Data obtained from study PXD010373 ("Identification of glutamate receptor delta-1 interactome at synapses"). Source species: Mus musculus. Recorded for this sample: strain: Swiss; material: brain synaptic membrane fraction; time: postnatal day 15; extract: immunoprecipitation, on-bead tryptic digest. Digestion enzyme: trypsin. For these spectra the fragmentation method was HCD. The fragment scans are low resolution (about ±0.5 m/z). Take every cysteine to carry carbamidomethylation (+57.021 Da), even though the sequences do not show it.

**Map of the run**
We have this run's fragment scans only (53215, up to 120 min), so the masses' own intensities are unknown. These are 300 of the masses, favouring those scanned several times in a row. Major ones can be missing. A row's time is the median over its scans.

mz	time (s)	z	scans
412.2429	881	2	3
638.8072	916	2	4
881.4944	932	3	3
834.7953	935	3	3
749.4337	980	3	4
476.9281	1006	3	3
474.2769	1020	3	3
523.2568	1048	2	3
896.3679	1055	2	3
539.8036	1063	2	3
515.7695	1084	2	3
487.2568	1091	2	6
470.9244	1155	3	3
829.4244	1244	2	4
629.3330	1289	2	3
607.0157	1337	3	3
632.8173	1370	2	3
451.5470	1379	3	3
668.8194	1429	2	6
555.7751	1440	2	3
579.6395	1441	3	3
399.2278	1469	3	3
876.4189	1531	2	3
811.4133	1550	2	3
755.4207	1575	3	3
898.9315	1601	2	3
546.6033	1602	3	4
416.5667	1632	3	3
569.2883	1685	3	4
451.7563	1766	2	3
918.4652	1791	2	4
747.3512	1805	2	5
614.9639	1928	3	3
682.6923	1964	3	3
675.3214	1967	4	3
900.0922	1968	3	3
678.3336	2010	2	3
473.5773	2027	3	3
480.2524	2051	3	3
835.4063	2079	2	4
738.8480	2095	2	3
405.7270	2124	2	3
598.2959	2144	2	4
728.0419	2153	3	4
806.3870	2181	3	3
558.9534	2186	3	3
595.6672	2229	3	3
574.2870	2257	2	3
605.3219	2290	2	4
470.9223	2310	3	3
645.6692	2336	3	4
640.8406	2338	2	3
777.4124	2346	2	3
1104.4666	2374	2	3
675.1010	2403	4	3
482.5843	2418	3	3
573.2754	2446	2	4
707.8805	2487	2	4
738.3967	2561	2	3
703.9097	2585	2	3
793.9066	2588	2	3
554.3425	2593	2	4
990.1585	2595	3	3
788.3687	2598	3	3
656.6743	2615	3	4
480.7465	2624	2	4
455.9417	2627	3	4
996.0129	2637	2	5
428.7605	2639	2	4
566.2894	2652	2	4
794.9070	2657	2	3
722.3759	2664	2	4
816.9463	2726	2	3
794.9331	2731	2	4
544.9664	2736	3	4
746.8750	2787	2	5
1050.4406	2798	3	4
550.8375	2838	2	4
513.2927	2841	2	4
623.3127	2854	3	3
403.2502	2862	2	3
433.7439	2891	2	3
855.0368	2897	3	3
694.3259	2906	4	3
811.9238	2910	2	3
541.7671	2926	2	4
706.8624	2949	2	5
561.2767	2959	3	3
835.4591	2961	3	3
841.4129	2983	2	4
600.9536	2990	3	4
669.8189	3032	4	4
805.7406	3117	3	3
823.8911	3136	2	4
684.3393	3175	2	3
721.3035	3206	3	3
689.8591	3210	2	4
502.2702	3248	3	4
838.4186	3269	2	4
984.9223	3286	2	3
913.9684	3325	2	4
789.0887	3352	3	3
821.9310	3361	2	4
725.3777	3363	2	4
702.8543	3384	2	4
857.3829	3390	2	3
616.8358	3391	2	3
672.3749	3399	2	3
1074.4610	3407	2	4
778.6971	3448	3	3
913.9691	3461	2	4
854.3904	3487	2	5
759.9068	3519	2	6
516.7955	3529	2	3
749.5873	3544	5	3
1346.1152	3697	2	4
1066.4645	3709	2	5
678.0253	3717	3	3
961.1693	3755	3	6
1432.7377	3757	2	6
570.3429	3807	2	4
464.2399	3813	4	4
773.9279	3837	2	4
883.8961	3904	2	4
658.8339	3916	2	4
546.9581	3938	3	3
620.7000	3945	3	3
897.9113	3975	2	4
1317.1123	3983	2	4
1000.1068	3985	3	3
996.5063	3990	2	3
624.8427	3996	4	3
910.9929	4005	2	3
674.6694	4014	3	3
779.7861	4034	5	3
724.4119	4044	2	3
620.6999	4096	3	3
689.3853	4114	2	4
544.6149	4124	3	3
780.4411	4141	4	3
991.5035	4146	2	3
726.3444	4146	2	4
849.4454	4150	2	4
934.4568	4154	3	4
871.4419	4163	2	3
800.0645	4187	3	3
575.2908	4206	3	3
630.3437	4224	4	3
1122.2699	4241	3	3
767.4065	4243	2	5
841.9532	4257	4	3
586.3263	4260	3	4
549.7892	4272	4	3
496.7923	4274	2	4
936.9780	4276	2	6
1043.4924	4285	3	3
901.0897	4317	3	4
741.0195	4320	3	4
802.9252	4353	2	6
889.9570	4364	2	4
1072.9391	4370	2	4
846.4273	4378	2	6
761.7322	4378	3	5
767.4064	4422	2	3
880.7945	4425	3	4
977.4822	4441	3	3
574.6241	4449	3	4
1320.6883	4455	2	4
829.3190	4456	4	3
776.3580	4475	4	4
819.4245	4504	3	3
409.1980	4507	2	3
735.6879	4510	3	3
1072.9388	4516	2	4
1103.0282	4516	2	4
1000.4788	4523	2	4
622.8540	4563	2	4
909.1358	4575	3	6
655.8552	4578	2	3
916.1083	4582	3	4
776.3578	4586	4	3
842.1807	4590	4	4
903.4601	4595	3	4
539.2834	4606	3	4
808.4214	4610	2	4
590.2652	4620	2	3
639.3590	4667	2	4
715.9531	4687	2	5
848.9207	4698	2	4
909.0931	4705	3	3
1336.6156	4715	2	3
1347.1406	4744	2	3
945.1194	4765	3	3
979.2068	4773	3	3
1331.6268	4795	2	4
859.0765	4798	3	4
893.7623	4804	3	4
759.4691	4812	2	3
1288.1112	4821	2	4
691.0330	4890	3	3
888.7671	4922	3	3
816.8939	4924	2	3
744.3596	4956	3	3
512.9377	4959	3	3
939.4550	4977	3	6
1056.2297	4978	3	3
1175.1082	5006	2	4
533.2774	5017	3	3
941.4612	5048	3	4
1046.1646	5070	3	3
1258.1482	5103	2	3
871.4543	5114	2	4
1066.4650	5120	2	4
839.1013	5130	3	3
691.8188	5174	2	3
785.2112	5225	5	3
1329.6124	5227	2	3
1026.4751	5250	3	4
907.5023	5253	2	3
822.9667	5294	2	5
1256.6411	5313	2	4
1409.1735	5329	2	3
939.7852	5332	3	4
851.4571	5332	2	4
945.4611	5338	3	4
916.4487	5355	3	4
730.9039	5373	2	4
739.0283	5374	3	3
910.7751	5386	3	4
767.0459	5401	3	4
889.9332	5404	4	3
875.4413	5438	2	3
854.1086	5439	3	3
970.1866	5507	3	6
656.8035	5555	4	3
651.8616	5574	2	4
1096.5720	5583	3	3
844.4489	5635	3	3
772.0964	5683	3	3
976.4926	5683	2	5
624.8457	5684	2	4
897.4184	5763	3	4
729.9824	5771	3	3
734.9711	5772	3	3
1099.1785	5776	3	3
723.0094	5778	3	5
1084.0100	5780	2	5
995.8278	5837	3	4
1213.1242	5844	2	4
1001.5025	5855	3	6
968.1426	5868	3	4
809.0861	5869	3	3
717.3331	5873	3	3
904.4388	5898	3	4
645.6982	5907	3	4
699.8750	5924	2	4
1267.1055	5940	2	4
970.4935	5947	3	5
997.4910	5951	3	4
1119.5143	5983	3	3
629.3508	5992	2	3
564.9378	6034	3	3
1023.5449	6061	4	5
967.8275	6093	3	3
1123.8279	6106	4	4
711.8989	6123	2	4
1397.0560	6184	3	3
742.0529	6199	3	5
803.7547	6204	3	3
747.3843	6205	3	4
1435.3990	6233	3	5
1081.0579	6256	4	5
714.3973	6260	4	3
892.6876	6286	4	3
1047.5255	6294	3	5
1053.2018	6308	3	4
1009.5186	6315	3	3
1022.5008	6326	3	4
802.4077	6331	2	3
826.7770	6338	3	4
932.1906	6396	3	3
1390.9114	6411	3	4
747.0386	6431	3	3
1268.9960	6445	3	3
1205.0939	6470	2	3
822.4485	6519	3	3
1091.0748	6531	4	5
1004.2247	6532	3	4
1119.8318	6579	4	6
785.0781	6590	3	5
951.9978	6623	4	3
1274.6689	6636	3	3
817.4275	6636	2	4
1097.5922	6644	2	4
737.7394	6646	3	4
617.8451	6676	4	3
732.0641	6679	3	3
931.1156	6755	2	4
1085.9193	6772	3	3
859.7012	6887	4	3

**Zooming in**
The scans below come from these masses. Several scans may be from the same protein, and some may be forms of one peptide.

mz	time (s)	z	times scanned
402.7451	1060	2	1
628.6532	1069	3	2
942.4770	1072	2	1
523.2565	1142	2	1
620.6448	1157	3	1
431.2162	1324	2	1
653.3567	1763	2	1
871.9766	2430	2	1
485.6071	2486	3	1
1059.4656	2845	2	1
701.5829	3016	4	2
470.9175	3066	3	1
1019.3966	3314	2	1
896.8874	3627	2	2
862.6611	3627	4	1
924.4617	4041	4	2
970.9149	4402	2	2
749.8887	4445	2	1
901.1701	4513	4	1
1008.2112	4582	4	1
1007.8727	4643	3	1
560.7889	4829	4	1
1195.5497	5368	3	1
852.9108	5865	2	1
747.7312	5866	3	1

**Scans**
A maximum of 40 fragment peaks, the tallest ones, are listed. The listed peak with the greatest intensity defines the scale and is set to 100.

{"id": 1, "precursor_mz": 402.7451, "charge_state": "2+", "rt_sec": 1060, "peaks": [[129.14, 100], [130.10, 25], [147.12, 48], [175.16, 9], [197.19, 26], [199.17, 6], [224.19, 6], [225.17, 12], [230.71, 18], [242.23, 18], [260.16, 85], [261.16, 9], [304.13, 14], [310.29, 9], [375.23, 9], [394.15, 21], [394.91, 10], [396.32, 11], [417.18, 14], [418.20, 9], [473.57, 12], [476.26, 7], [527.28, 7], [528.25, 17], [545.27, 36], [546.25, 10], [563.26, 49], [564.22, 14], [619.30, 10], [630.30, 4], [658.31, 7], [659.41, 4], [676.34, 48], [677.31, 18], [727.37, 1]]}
Sequences that fit:
1. KLSTDLK (prob. 99%)
Protein: Arf-GAP with GTPase, ANK repeat and PH domain-containing protein 3 (Agap3, Q8VHH5)
Fragment annotation: 147.12 y1 | 260.16 y2 | 375.23 y3 | 476.26 y4 | 563.26 y5 | 676.34 y6 | 242.23 b2 | 545.27 b5 | 129.14 y1-H2O | 224.19 b2-H2O | 225.17 b2-NH3 | 527.28 b5-H2O | 528.25 b5-NH3 | 630.30 a6 | 564.22 y5 13C | 677.31 y6 13C

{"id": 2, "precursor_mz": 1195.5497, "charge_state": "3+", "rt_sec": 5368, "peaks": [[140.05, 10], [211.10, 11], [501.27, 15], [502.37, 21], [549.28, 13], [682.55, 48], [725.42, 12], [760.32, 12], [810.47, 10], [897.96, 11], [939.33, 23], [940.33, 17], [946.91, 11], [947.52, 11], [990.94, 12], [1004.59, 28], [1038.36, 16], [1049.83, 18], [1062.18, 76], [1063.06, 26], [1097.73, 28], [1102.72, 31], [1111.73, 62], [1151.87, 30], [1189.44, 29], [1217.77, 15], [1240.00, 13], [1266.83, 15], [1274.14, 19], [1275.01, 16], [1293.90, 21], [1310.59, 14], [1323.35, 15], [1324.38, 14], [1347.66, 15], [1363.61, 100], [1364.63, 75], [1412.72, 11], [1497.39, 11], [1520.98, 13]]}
Sequences that fit:
1. [-17.0265]-QVLDSKAPKPEDIDEEDDDVPDLVENFDEASK (prob. 90%)
Protein: Transcription factor BTF3 homolog 4 (Btf3l4, Q9CQH7)
Fragment annotation: 549.28 y5 | 810.47 y7 | 939.33 y8 | 1038.36 y9 | 1363.61 y12 | 682.55 y12++ | 1049.83 y28+++ | 211.10 b2 | 725.42 b7 | 760.32 b14++ | 946.91 b17++ | 1004.59 b18++ | 1062.18 b19++ | 1111.73 b20++ | 1217.77 b22++ | 1274.14 b23++ | 1323.35 b24++ | 1102.72 b20-H2O++ | 1151.87 y10 or b21-NH3++ | 940.33 y8 13C | 1364.63 y12 13C

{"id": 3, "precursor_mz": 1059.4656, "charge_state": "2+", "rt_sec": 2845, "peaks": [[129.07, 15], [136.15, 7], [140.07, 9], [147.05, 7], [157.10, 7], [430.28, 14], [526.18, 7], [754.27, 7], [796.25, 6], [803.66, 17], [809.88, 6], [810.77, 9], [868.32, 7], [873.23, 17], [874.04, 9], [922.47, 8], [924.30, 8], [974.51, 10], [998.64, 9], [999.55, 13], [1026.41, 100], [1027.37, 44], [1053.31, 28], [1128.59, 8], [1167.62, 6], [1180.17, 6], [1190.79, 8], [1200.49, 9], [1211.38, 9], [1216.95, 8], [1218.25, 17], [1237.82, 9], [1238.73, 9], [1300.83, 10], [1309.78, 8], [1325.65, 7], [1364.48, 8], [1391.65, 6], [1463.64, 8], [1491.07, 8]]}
Sequences that fit:
1. AVSMHEVNMEMAENDPVSK (prob. 90%)
Protein: Sodium/calcium exchanger 1 (Slc8a1, P70414)
Fragment annotation: 147.05 y1 | 430.28 y4 | 1364.48 y12 | 1463.64 y13 | 974.51 y17++ | 526.18 b5 | 754.27 b7 | 868.32 b8 | 999.55 b9 | 1128.59 b10 | 129.07 y1-H2O

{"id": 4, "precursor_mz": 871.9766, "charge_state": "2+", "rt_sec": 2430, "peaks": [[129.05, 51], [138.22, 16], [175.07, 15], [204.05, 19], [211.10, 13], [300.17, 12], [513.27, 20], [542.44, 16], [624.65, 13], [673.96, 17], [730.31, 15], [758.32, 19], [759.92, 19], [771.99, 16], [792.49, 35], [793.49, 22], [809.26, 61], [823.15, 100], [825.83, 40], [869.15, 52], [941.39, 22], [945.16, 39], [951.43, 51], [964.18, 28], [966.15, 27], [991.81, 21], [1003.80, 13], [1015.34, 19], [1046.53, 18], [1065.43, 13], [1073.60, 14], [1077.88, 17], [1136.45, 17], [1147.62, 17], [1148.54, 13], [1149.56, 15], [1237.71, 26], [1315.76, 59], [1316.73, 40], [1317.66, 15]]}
Sequences that fit:
1. LGEKPAPVPPPGEDALR (prob. 90%)
Protein: Synaptotagmin-7 (Syt7, A0A498WGM0)
Fragment annotation: 175.07 y1 | 951.43 y9 | 1147.62 y11 | 1315.76 y13 | 300.17 b3 | 792.49 b8 | 542.44 b11++ | 793.49 b8 13C | 1148.54 y11 13C | 1316.73 y13 13C

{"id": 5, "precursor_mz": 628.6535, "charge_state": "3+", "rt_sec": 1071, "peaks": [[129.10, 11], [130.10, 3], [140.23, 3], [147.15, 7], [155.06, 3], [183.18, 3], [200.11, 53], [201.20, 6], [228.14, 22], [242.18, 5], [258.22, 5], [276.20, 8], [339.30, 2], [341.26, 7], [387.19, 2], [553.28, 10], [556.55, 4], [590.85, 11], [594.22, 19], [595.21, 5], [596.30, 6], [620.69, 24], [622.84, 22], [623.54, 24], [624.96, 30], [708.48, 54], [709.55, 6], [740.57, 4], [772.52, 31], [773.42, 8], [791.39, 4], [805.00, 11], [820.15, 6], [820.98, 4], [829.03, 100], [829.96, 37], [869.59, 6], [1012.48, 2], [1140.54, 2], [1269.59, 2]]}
Sequences that fit:
1. NILKPRNEQEEQEEK (prob. 99%)
Protein: Phosphatase and actin regulator 1 (Phactr1, Q2M3X8)
Fragment annotation: 147.15 y1 | 276.20 y2 | 791.39 y6 | 708.48 y11++ | 772.52 y12++ | 829.03 y13++ | 553.28 y13+++ | 590.85 y14+++ | 228.14 b2 | 341.26 b3 | 740.57 b12++ | 805.00 b13++ | 869.59 b14++ | 129.10 y1-H2O | 258.22 y2-H2O | 820.15 y13-H2O++ | 200.11 a2 | 622.84 p-H2O+++

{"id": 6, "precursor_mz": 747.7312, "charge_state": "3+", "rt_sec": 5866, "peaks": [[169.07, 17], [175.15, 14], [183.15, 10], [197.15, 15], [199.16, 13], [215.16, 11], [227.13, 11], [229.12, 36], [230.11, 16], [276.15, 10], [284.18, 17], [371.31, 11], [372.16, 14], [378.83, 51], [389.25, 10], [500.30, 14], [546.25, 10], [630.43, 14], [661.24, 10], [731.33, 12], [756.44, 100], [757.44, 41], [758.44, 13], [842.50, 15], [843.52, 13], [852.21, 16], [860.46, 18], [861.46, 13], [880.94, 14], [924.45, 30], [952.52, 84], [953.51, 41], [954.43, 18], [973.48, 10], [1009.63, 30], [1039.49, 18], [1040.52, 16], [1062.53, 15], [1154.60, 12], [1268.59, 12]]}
Sequences that fit:
1. QFIAGLTELNDSPVPLELER (prob. 99%)
Protein: a variant or close relative of Syntaxin-binding protein 5-like (Stxbp5l, Q5DQR4)
Fragment annotation: 175.15 y1 | 546.25 y4 | 756.44 y6 | 378.83 y6++ | 952.52 y8 | 1039.49 y9 | 1154.60 y10 | 1268.59 y11 | 276.15 b2 | 389.25 b3 | 630.43 b6 | 731.33 b7 | 860.46 b8 | 973.48 b9 | 371.31 b3-H2O | 372.16 b3-NH3 | 500.30 b5-NH3 | 842.50 b8-H2O | 757.44 y6 13C | 953.51 y8 13C

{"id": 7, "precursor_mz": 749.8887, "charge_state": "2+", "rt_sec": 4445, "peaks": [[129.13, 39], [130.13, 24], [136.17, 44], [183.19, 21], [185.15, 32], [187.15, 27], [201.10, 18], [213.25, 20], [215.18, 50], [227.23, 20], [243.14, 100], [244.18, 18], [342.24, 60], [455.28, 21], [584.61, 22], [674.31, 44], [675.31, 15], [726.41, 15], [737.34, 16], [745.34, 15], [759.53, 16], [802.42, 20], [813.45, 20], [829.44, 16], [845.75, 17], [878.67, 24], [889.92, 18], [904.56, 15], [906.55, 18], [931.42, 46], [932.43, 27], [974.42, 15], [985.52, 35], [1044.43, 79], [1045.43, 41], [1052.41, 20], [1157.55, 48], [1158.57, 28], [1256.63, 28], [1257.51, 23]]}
Sequences that fit:
1. LEVIIEESYEFK (prob. 90%)
Protein: Sodium/calcium exchanger 1 (Slc8a1, P70414) (or a close relative)
Fragment annotation: 802.42 y6 | 931.42 y7 | 1044.43 y8 | 1157.55 y9 | 1256.63 y10 | 243.14 b2 | 342.24 b3 | 455.28 b4 | 129.13 y1-H2O | 215.18 a2 | 136.17 Imm-Y | 932.43 y7 13C | 1045.43 y8 13C | 1158.57 y9 13C | 1257.51 y10 13C

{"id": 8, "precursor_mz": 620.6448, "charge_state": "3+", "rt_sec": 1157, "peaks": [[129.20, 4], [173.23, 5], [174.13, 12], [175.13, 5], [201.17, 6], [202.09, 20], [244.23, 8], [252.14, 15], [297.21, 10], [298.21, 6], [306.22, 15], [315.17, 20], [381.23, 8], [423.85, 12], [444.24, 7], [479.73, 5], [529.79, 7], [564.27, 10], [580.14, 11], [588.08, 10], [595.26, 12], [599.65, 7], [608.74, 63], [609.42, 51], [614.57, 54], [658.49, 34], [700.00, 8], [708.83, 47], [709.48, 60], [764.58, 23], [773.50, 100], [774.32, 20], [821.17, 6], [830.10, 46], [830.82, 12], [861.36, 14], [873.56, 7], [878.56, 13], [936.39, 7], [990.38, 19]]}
Sequences that fit:
1. NSLETVGTPDSGRGRGEK (prob. 99%)
Protein: Synaptotagmin-7 (Syt7, A0A498WGM0)
Fragment annotation: 423.85 y8++ | 529.79 y10++ | 608.74 y12++ | 658.49 y13++ | 708.83 y14++ | 773.50 y15++ | 830.10 y16++ | 873.56 y17++ | 202.09 b2 | 315.17 b3 | 444.24 b4 | 129.20 y1-H2O | 700.00 y14-H2O++ | 297.21 b3-H2O | 174.13 a2 | 580.14 b12++ or y11++ | 764.58 b15++ or y15-H2O++ | 614.57 p-H2O+++

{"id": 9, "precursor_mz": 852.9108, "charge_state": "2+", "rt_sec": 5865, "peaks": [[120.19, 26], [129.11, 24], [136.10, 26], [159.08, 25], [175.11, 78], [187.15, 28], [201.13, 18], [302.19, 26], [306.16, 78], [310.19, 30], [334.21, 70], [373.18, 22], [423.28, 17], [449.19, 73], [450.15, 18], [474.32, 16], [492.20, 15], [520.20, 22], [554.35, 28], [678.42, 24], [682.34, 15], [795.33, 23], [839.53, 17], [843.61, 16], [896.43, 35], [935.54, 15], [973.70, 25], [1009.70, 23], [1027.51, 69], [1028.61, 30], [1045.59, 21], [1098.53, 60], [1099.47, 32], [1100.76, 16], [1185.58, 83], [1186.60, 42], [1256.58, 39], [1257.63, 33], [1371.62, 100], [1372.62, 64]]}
Sequences that fit:
1. FWDASAMTLQMLYK (prob. 99%)
Protein: Syntaxin-binding protein 5-like (Stxbp5l, Q5DQR4)
Fragment annotation: 310.19 y2 | 423.28 y3 | 554.35 y4 | 682.34 y5 | 795.33 y6 | 896.43 y7 | 1027.51 y8 | 1098.53 y9 | 1185.58 y10 | 1256.58 y11 | 1371.62 y12 | 334.21 b2 | 449.19 b3 | 520.20 b4 | 678.42 b6 | 129.11 y1-H2O | 306.16 a2 | 492.20 a4 | 136.10 Imm-Y | 159.08 Imm-W | 450.15 b3 13C | 1028.61 y8 13C | 1099.47 y9 13C | 1186.60 y10 13C | 1257.63 y11 13C | 1372.62 y12 13C

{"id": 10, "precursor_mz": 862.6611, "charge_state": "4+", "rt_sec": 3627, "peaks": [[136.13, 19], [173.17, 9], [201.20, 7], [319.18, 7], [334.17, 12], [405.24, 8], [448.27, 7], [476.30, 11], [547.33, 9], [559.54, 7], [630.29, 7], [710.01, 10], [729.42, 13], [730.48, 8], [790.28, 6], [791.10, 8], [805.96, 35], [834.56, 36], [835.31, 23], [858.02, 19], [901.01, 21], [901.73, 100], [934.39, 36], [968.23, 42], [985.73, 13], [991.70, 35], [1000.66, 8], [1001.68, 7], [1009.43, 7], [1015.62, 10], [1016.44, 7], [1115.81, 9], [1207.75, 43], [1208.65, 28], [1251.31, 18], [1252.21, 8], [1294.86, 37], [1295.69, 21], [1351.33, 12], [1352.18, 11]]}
Sequences that fit:
1. GLYAAATVISSPSTEELSHDQGDRASLDAADSGR (prob. 90%)
Protein: Rap guanine nucleotide exchange factor 2 (Rapgef2, Q8CHG7)
Fragment annotation: 319.18 y3 | 710.01 y14++ | 1000.66 y19++ | 1115.81 y21++ | 1207.75 y23++ | 1251.31 y24++ | 834.56 y24+++ | 1294.86 y25++ | 1351.33 y26++ | 934.39 y27+++ | 968.23 y28+++ | 334.17 b3 | 405.24 b4 | 476.30 b5 | 547.33 b6 | 1015.62 b20++ | 985.73 y29-H2O+++ | 630.29 b7-H2O | 729.42 b8-H2O | 448.27 a5 | 991.70 y29+++ or y19-H2O++ | 136.13 Imm-Y | 730.48 b8-H2O 13C

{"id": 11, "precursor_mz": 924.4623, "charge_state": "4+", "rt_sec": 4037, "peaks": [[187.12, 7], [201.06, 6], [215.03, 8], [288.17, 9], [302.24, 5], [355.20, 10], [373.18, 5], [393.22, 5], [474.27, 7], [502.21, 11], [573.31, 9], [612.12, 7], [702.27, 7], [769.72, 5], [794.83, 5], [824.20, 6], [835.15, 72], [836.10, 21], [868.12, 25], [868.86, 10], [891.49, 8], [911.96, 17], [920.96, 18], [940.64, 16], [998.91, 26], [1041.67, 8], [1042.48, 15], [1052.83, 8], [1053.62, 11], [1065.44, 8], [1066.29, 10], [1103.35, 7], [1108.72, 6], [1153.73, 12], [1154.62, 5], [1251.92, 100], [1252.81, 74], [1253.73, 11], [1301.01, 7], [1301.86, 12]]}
Sequences that fit:
1. DVSAEAESSSMVPVTTEEAKPVPMPAHIAVTPSTTK (prob. 90%)
Protein: Rap guanine nucleotide exchange factor 2 (Rapgef2, Q8CHG7)
Fragment annotation: 612.12 y12++ | 824.20 y16++ | 1052.83 y20++ | 1103.35 y21++ | 1153.73 y22++ | 769.72 y22+++ | 1251.92 y24++ | 835.15 y24+++ | 1301.01 y25++ | 868.12 y25+++ | 940.64 y27+++ | 998.91 y29+++ | 1041.67 y30+++ | 215.03 b2 | 302.24 b3 | 373.18 b4 | 502.21 b5 | 573.31 b6 | 702.27 b7 | 355.20 b4-H2O | 187.12 a2 | 474.27 a5 | 1066.29 a11

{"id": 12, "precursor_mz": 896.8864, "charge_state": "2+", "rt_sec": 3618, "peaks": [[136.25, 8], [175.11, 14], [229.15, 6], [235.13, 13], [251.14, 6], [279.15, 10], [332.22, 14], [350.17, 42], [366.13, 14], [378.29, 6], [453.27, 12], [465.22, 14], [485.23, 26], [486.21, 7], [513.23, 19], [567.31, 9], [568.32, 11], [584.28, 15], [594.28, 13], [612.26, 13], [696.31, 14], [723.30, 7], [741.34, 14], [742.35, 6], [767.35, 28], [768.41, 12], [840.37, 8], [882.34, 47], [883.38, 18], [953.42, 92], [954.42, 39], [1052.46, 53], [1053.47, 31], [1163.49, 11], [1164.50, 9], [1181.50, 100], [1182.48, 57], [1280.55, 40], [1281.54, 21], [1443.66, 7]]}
Sequences that fit:
1. FSDYVEVADAQDYDR (prob. 99%)
Protein: Phosphatase and actin regulator 1 (Phactr1, Q2M3X8)
Fragment annotation: 175.11 y1 | 453.27 y3 | 568.32 y4 | 696.31 y5 | 767.35 y6 | 882.34 y7 | 953.42 y8 | 1052.46 y9 | 1181.50 y10 | 1280.55 y11 | 1443.66 y12 | 235.13 b2 | 350.17 b3 | 513.23 b4 | 612.26 b5 | 741.34 b6 | 840.37 b7 | 1163.49 y10-H2O | 332.22 b3-H2O | 594.28 b5-H2O | 723.30 b6-H2O | 485.23 a4 | 584.28 a5 | 136.25 Imm-Y | 742.35 b6 13C | 768.41 y6 13C | 883.38 y7 13C | 954.42 y8 13C | 1053.47 y9 13C | 1182.48 y10 13C | 1281.54 y11 13C

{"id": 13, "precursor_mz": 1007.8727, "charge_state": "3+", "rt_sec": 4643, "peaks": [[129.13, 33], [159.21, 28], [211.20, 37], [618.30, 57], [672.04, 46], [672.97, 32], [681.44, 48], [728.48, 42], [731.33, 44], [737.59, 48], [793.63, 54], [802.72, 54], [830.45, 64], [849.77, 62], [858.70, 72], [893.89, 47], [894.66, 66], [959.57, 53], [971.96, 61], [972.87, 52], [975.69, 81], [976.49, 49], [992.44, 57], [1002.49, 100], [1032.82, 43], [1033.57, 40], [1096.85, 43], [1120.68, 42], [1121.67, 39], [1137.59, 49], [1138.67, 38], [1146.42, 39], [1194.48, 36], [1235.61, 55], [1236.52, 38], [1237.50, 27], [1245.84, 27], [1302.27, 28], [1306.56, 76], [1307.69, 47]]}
Sequences that fit:
1. QKHPEKEIEQLIELANYQVLSQQQK (prob. 90%)
Protein: Sodium/calcium exchanger 1 (Slc8a1, P70414)
Fragment annotation: 618.30 y5 | 731.33 y6 | 830.45 y7 | 1235.61 y10 | 1306.56 y11 | 1137.59 y19++ | 737.59 b12++ | 858.70 b14++ | 893.89 b15++ | 1032.82 b17++ | 1096.85 b18++ | 1146.42 b19++ | 1245.84 b21++ | 129.13 b2++ or y1-H2O | 1236.52 y10 13C | 1307.69 y11 13C

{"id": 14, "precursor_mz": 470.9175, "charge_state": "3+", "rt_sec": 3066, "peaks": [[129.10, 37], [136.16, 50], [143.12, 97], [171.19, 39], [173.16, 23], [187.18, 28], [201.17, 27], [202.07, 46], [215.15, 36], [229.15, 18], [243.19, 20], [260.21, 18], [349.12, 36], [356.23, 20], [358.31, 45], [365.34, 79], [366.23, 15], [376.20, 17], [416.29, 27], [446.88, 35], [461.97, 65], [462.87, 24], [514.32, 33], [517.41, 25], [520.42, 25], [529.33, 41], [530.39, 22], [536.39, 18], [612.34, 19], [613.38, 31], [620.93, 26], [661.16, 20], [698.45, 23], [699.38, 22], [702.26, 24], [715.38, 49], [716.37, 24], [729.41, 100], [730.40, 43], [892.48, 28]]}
Sequences that fit:
1. GLSNFYPDLTKR (prob. 90%)
Protein: Syntaxin-binding protein 5-like (Stxbp5l, Q5DQR4)
Fragment annotation: 517.41 y4 | 729.41 y6 | 365.34 y6++ | 892.48 y7 | 446.88 y7++ | 520.42 y8++ | 620.93 y10++ | 171.19 b2 | 260.21 b5++ | 356.23 y6-H2O++ | 143.12 a2 | 136.16 Imm-Y | 730.40 y6 13C

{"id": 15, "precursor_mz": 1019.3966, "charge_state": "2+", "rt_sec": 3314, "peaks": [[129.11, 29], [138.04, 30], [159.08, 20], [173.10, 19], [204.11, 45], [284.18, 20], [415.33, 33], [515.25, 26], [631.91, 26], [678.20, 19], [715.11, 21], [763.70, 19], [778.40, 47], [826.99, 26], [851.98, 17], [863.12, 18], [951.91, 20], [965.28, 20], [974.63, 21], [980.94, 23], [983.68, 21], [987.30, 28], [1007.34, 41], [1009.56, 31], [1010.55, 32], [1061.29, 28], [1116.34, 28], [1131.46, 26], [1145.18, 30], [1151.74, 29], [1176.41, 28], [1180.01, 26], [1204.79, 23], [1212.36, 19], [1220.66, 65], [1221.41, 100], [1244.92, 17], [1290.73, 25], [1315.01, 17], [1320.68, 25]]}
Sequences that fit: none found

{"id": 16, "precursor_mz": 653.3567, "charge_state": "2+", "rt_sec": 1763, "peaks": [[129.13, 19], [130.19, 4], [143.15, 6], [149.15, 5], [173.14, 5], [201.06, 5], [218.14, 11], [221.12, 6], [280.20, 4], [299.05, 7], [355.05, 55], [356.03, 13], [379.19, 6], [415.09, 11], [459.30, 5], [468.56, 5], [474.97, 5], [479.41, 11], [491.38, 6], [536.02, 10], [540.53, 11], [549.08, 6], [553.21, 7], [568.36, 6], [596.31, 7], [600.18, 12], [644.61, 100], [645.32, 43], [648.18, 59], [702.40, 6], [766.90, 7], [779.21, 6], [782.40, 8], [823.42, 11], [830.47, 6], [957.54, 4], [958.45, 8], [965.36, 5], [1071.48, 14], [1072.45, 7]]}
Sequences that fit:
1. QPVAQWHQLKA (prob. 99%)
Protein: Synaptotagmin-7 (Syt7, A0A498WGM0)
Fragment annotation: 218.14 y2 | 459.30 y4 | 596.31 y5 | 782.40 y6 | 491.38 y8++ | 540.53 y9++ | 201.06 y2-NH3 | 379.19 b4-NH3 | 830.47 b7-NH3 | 957.54 b8-H2O | 958.45 b8-NH3 | 479.41 b8-H2O++ | 1071.48 b9-NH3 | 644.61 p-H2O++ | 645.32 p-NH3++ | 1072.45 b9-NH3 13C

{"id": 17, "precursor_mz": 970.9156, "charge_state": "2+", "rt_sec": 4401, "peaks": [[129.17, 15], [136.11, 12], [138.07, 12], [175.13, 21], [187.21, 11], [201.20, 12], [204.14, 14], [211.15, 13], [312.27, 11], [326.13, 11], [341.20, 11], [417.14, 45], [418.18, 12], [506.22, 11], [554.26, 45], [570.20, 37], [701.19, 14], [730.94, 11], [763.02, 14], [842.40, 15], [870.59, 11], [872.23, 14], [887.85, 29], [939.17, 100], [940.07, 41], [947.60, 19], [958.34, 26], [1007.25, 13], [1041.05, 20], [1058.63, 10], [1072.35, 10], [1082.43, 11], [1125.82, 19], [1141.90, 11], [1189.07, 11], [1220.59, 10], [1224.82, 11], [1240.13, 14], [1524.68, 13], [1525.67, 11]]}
Sequences that fit: unassigned

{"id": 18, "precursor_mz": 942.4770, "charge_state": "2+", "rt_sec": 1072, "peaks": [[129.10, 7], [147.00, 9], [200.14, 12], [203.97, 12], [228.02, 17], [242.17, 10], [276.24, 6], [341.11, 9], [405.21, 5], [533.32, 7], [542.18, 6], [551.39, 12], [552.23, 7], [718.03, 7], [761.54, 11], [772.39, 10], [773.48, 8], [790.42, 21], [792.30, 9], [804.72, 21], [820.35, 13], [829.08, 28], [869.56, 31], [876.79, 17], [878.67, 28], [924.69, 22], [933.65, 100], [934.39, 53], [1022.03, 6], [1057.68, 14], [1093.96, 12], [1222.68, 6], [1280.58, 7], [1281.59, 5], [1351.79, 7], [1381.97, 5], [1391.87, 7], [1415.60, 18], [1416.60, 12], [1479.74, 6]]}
Same neutral mass as scan 5, at another charge and at about the same time. Shared peaks include scan 5's b2, b3, b13++, b14++, y1, y2, y12++ and y13++.
Sequences that fit:
1. NILKPRNEQEEQEEK (prob. 99%)
Protein: Phosphatase and actin regulator 1 (Phactr1, Q2M3X8)
Fragment annotation: 147.00 y1 | 276.24 y2 | 405.21 y3 | 533.32 y4 | 1415.60 y11 | 772.39 y12++ | 829.08 y13++ | 228.02 b2 | 341.11 b3 | 1222.68 b10 | 1351.79 b11 | 1479.74 b12 | 804.72 b13++ | 869.56 b14++ | 129.10 y1-H2O | 200.14 a2 | 820.35 y13-H2O++ or y13-NH3++ | 933.65 p-H2O++ | 934.39 p-NH3++ | 1416.60 y11 13C

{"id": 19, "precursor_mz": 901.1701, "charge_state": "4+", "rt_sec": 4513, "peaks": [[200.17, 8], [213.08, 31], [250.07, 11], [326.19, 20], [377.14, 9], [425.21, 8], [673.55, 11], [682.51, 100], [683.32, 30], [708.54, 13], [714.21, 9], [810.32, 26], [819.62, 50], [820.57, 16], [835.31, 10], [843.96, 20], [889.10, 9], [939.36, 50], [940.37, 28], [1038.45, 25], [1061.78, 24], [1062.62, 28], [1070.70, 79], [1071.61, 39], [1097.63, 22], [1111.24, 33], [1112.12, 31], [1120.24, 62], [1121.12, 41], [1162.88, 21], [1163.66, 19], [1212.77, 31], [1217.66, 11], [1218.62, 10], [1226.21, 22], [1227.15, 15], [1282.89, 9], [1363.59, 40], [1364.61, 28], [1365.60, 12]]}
Relative to scan 2, the neutral mass is about 17.02 Da heavier. Recurring here: that scan's y7, y8, y9, y12 and y12++. Shifted by that mass, divided by the ion's charge: scan 2's b19++ to 1070.70, b20++ to 1120.24, b22++ to 1226.21, b23++ to 1282.89.
Sequences that fit:
1. QVLDSKAPKPEDIDEEDDDVPDLVENFDEASK (prob. 60%)
Protein: Transcription factor BTF3 homolog 4 (Btf3l4, Q9CQH7), if the peptide is right
Fragment annotation: 810.32 y7 | 939.36 y8 | 1038.45 y9 | 1363.59 y12 | 682.51 y12++ | 1070.70 b19++ | 714.21 b19+++ | 1120.24 b20++ | 1226.21 b22++ | 1282.89 b23++ | 889.10 b16-H2O++ | 1111.24 b20-H2O++ | 200.17 a2 | 940.37 y8 13C | 1364.61 y12 13C

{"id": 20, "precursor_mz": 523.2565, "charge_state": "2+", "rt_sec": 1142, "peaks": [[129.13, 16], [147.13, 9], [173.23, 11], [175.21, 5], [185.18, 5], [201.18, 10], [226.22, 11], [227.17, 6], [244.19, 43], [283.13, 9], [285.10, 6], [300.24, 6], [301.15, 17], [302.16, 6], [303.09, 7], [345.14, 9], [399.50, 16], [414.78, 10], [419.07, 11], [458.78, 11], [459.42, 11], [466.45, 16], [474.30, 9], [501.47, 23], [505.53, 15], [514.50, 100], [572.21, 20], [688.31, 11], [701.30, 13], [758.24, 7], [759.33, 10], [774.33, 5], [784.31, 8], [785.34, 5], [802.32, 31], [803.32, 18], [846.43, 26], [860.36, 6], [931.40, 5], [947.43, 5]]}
Sequences that fit:
1. NRWDETPK (prob. 90%)
Protein: Splicing factor 3B subunit 1 (Sf3b1, Q99NB9)
Fragment annotation: 147.13 y1 | 244.19 y2 | 345.14 y3 | 474.30 y4 | 931.40 y7 | 466.45 y7++ | 572.21 b4 | 701.30 b5 | 802.32 b6 | 129.13 y1-H2O | 226.22 y2-H2O | 758.24 y6-NH3 | 784.31 b6-H2O | 774.33 a6 | 514.50 p-H2O++ | 803.32 b6 13C

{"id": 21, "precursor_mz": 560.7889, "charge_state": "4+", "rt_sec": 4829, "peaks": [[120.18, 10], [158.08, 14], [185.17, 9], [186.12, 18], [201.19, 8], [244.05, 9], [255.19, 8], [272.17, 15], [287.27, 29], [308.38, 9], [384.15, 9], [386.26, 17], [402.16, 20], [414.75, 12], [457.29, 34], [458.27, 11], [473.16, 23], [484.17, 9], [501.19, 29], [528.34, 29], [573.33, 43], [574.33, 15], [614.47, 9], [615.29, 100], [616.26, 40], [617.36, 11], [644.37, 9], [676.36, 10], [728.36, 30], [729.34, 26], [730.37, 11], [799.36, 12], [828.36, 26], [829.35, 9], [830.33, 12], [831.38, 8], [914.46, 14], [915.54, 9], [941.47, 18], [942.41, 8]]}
Sequences that fit:
1. NASEVPMVLVGTQDAISAANPR (prob. 99%)
Protein: Arf-GAP with GTPase, ANK repeat and PH domain-containing protein 3 (Agap3, Q8VHH5)
Fragment annotation: 272.17 y2 | 386.26 y3 | 457.29 y4 | 528.34 y5 | 615.29 y6 | 308.38 y6++ | 728.36 y7 | 799.36 y8 | 914.46 y9 | 186.12 b2 | 402.16 b4 | 501.19 b5 | 828.36 b8 | 941.47 b9 | 384.15 b4-H2O | 484.17 b5-NH3 | 158.08 a2 or y1-NH3 | 255.19 b3-H2O or y2-NH3 | 458.27 y4 13C | 616.26 y6 13C | 829.35 b8 13C | 915.54 y9 13C | 942.41 b9 13C

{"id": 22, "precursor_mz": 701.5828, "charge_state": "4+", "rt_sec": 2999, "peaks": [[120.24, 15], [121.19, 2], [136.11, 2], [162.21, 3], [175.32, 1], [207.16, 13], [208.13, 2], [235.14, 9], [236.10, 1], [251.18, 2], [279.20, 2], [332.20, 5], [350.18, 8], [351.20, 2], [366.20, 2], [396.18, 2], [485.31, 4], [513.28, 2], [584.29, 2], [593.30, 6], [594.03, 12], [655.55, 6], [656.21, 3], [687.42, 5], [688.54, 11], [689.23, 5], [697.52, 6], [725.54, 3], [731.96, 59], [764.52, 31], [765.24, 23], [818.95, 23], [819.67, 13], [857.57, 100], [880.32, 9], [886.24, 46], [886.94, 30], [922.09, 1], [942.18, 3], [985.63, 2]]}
Against scan 12, the neutral mass is about 1010.54 Da heavier. The peaks in common include scan 12's b2, b3 and b4.
Sequences that fit:
1. FSDYVEVADAQDYDRRADKPWTR (prob. 90%)
Protein: Phosphatase and actin regulator 1 (Phactr1, Q2M3X8)
Fragment annotation: 687.42 y5 | 655.55 y16+++ | 688.54 y17+++ | 764.52 y19+++ | 818.95 y20+++ | 857.57 y21+++ | 886.24 y22+++ | 235.14 b2 | 350.18 b3 | 513.28 b4 | 332.20 b3-H2O | 207.16 a2 | 485.31 a4 | 880.32 y22-H2O+++ or y14-H2O++ | 120.24 Imm-F | 136.11 Imm-Y | 351.20 b3 13C

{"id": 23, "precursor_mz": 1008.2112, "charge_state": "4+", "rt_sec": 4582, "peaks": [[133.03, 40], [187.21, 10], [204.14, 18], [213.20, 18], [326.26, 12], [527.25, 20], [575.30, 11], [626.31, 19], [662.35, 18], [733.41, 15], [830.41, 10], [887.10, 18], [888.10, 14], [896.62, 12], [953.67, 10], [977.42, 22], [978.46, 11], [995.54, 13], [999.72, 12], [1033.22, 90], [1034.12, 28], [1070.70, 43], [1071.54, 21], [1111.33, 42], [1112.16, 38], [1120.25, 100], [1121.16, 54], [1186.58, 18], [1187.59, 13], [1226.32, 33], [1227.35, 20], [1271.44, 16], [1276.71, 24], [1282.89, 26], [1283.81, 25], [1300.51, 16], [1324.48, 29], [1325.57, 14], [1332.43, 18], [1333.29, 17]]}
Sequences that fit:
1. QVLDSKAPKPEDIDEEDDDVPDLVENFDEASKNEAN (prob. 90%)
Protein: Transcription factor BTF3 homolog 4 (Btf3l4, Q9CQH7)
Fragment annotation: 133.03 y1 | 204.14 y2 | 575.30 y5 | 662.35 y6 | 733.41 y7 | 977.42 y9 | 896.62 y16++ | 1070.70 b19++ | 1120.25 b20++ | 1226.32 b22++ | 1282.89 b23++ | 1332.43 b24++ | 1111.33 b20-H2O++ | 978.46 y9 13C

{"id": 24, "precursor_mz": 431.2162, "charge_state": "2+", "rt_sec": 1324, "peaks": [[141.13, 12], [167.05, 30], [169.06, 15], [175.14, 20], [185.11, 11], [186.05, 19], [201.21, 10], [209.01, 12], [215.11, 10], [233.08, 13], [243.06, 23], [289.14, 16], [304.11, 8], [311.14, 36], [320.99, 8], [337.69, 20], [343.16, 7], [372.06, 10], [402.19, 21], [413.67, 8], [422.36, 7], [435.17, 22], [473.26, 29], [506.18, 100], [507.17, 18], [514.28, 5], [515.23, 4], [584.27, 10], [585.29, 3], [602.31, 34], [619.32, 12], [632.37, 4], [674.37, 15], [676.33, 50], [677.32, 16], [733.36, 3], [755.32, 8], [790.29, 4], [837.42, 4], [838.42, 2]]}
Sequences that fit:
1. ANGLAMER (prob. 99%)
Protein: Arf-GAP with GTPase, ANK repeat and PH domain-containing protein 3 (Agap3, Q8VHH5)
Fragment annotation: 175.14 y1 | 304.11 y2 | 435.17 y3 | 506.18 y4 | 619.32 y5 | 676.33 y6 | 790.29 y7 | 186.05 b2 | 243.06 b3 | 602.31 y5-NH3 | 169.06 b2-NH3 | 215.11 a3 | 422.36 p-H2O++ | 507.17 y4 13C | 677.32 y6 13C

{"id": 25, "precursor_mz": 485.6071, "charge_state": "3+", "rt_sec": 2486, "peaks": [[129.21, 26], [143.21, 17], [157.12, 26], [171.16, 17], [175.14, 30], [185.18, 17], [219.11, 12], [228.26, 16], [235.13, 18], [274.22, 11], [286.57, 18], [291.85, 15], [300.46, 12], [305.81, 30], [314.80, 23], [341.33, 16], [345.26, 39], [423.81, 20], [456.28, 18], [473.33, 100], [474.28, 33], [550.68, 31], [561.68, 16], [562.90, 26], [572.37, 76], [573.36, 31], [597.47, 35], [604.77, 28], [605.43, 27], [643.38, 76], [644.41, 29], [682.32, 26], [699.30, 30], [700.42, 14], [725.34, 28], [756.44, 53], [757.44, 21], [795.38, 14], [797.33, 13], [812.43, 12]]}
Sequences that fit:
1. LGNQNTALAVQAVR (prob. 99%)
Protein: Arf-GAP with GTPase, ANK repeat and PH domain-containing protein 3 (Agap3, Q8VHH5)
Fragment annotation: 175.14 y1 | 274.22 y2 | 345.26 y3 | 473.33 y4 | 572.37 y5 | 643.38 y6 | 756.44 y7 | 171.16 b2 | 699.30 b7 | 812.43 b8 | 157.12 y1-H2O | 341.33 b7-H2O++ | 143.21 a2 or b3++ | 474.28 y4 13C | 573.36 y5 13C | 644.41 y6 13C | 700.42 b7 13C | 757.44 y7 13C

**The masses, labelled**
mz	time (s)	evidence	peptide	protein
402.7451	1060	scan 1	KLSTDLK	Agap3
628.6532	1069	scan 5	NILKPRNEQEEQEEK	Phactr1
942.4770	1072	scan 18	NILKPRNEQEEQEEK	Phactr1
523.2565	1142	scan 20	NRWDETPK	Sf3b1
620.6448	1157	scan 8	NSLETVGTPDSGRGRGEK	Syt7
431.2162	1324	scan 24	ANGLAMER	Agap3
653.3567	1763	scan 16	QPVAQWHQLKA	Syt7
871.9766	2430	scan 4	LGEKPAPVPPPGEDALR	Syt7
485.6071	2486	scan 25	LGNQNTALAVQAVR	Agap3
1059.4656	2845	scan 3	AVSMHEVNMEMAENDPVSK	Slc8a1
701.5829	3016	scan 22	FSDYVEVADAQDYDRRADKPWTR	Phactr1
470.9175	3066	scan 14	GLSNFYPDLTKR	Stxbp5l
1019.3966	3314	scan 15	unassigned	-
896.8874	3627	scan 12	FSDYVEVADAQDYDR	Phactr1
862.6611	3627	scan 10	GLYAAATVISSPSTEELSHDQGDRASLDAADSGR	Rapgef2
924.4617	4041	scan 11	DVSAEAESSSMVPVTTEEAKPVPMPAHIAVTPSTTK	Rapgef2
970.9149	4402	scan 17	unassigned	-
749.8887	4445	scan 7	LEVIIEESYEFK	Slc8a1 (or a close relative)
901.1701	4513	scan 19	QVLDSKAPKPEDIDEEDDDVPDLVENFDEASK (uncertain)	Btf3l4, if the peptide is right
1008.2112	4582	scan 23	QVLDSKAPKPEDIDEEDDDVPDLVENFDEASKNEAN	Btf3l4
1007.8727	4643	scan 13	QKHPEKEIEQLIELANYQVLSQQQK	Slc8a1
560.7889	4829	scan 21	NASEVPMVLVGTQDAISAANPR	Agap3
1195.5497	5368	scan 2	[-17.0265]-QVLDSKAPKPEDIDEEDDDVPDLVENFDEASK	Btf3l4
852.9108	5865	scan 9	FWDASAMTLQMLYK	Stxbp5l
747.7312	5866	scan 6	QFIAGLTELNDSPVPLELER	a variant or close relative of Stxbp5l

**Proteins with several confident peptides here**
- Scans 1, 21, 24 and 25: 4 peptides of Arf-GAP with GTPase, ANK repeat and PH domain-containing protein 3 (Agap3, Q8VHH5). These scans cover residues 222-243, 252-258, 481-488 and 655-668 of its 910 residues.
- Scans 2 and 23: 2 peptides of Transcription factor BTF3 homolog 4 (Btf3l4, Q9CQH7). These scans cover residues 123-158 of its 158 residues. Scan 19 may belong here too.
- Scans 3, 7 and 13: 3 peptides of Sodium/calcium exchanger 1 (Slc8a1, P70414). These scans cover residues 332-356, 387-405 and 709-720 of its 970 residues. 1 of the peptides could also come from a close relative.
- Scans 4, 8 and 16: 3 peptides of Synaptotagmin-7 (Syt7, A0A498WGM0). These scans cover residues 51-68, 140-156 and 677-687 of its 687 residues.
- Scans 5, 12, 18 and 22: 3 peptides of Phosphatase and actin regulator 1 (Phactr1, Q2M3X8). These scans cover residues 479-493 and 522-544 of its 580 residues.
- Scans 6, 9 and 14: 3 peptides of Syntaxin-binding protein 5-like (Stxbp5l, Q5DQR4) or of its close relatives.
- Scans 10 and 11: 2 peptides of Rap guanine nucleotide exchange factor 2 (Rapgef2, Q8CHG7). These scans cover residues 1212-1245 and 1350-1385 of its 1496 residues.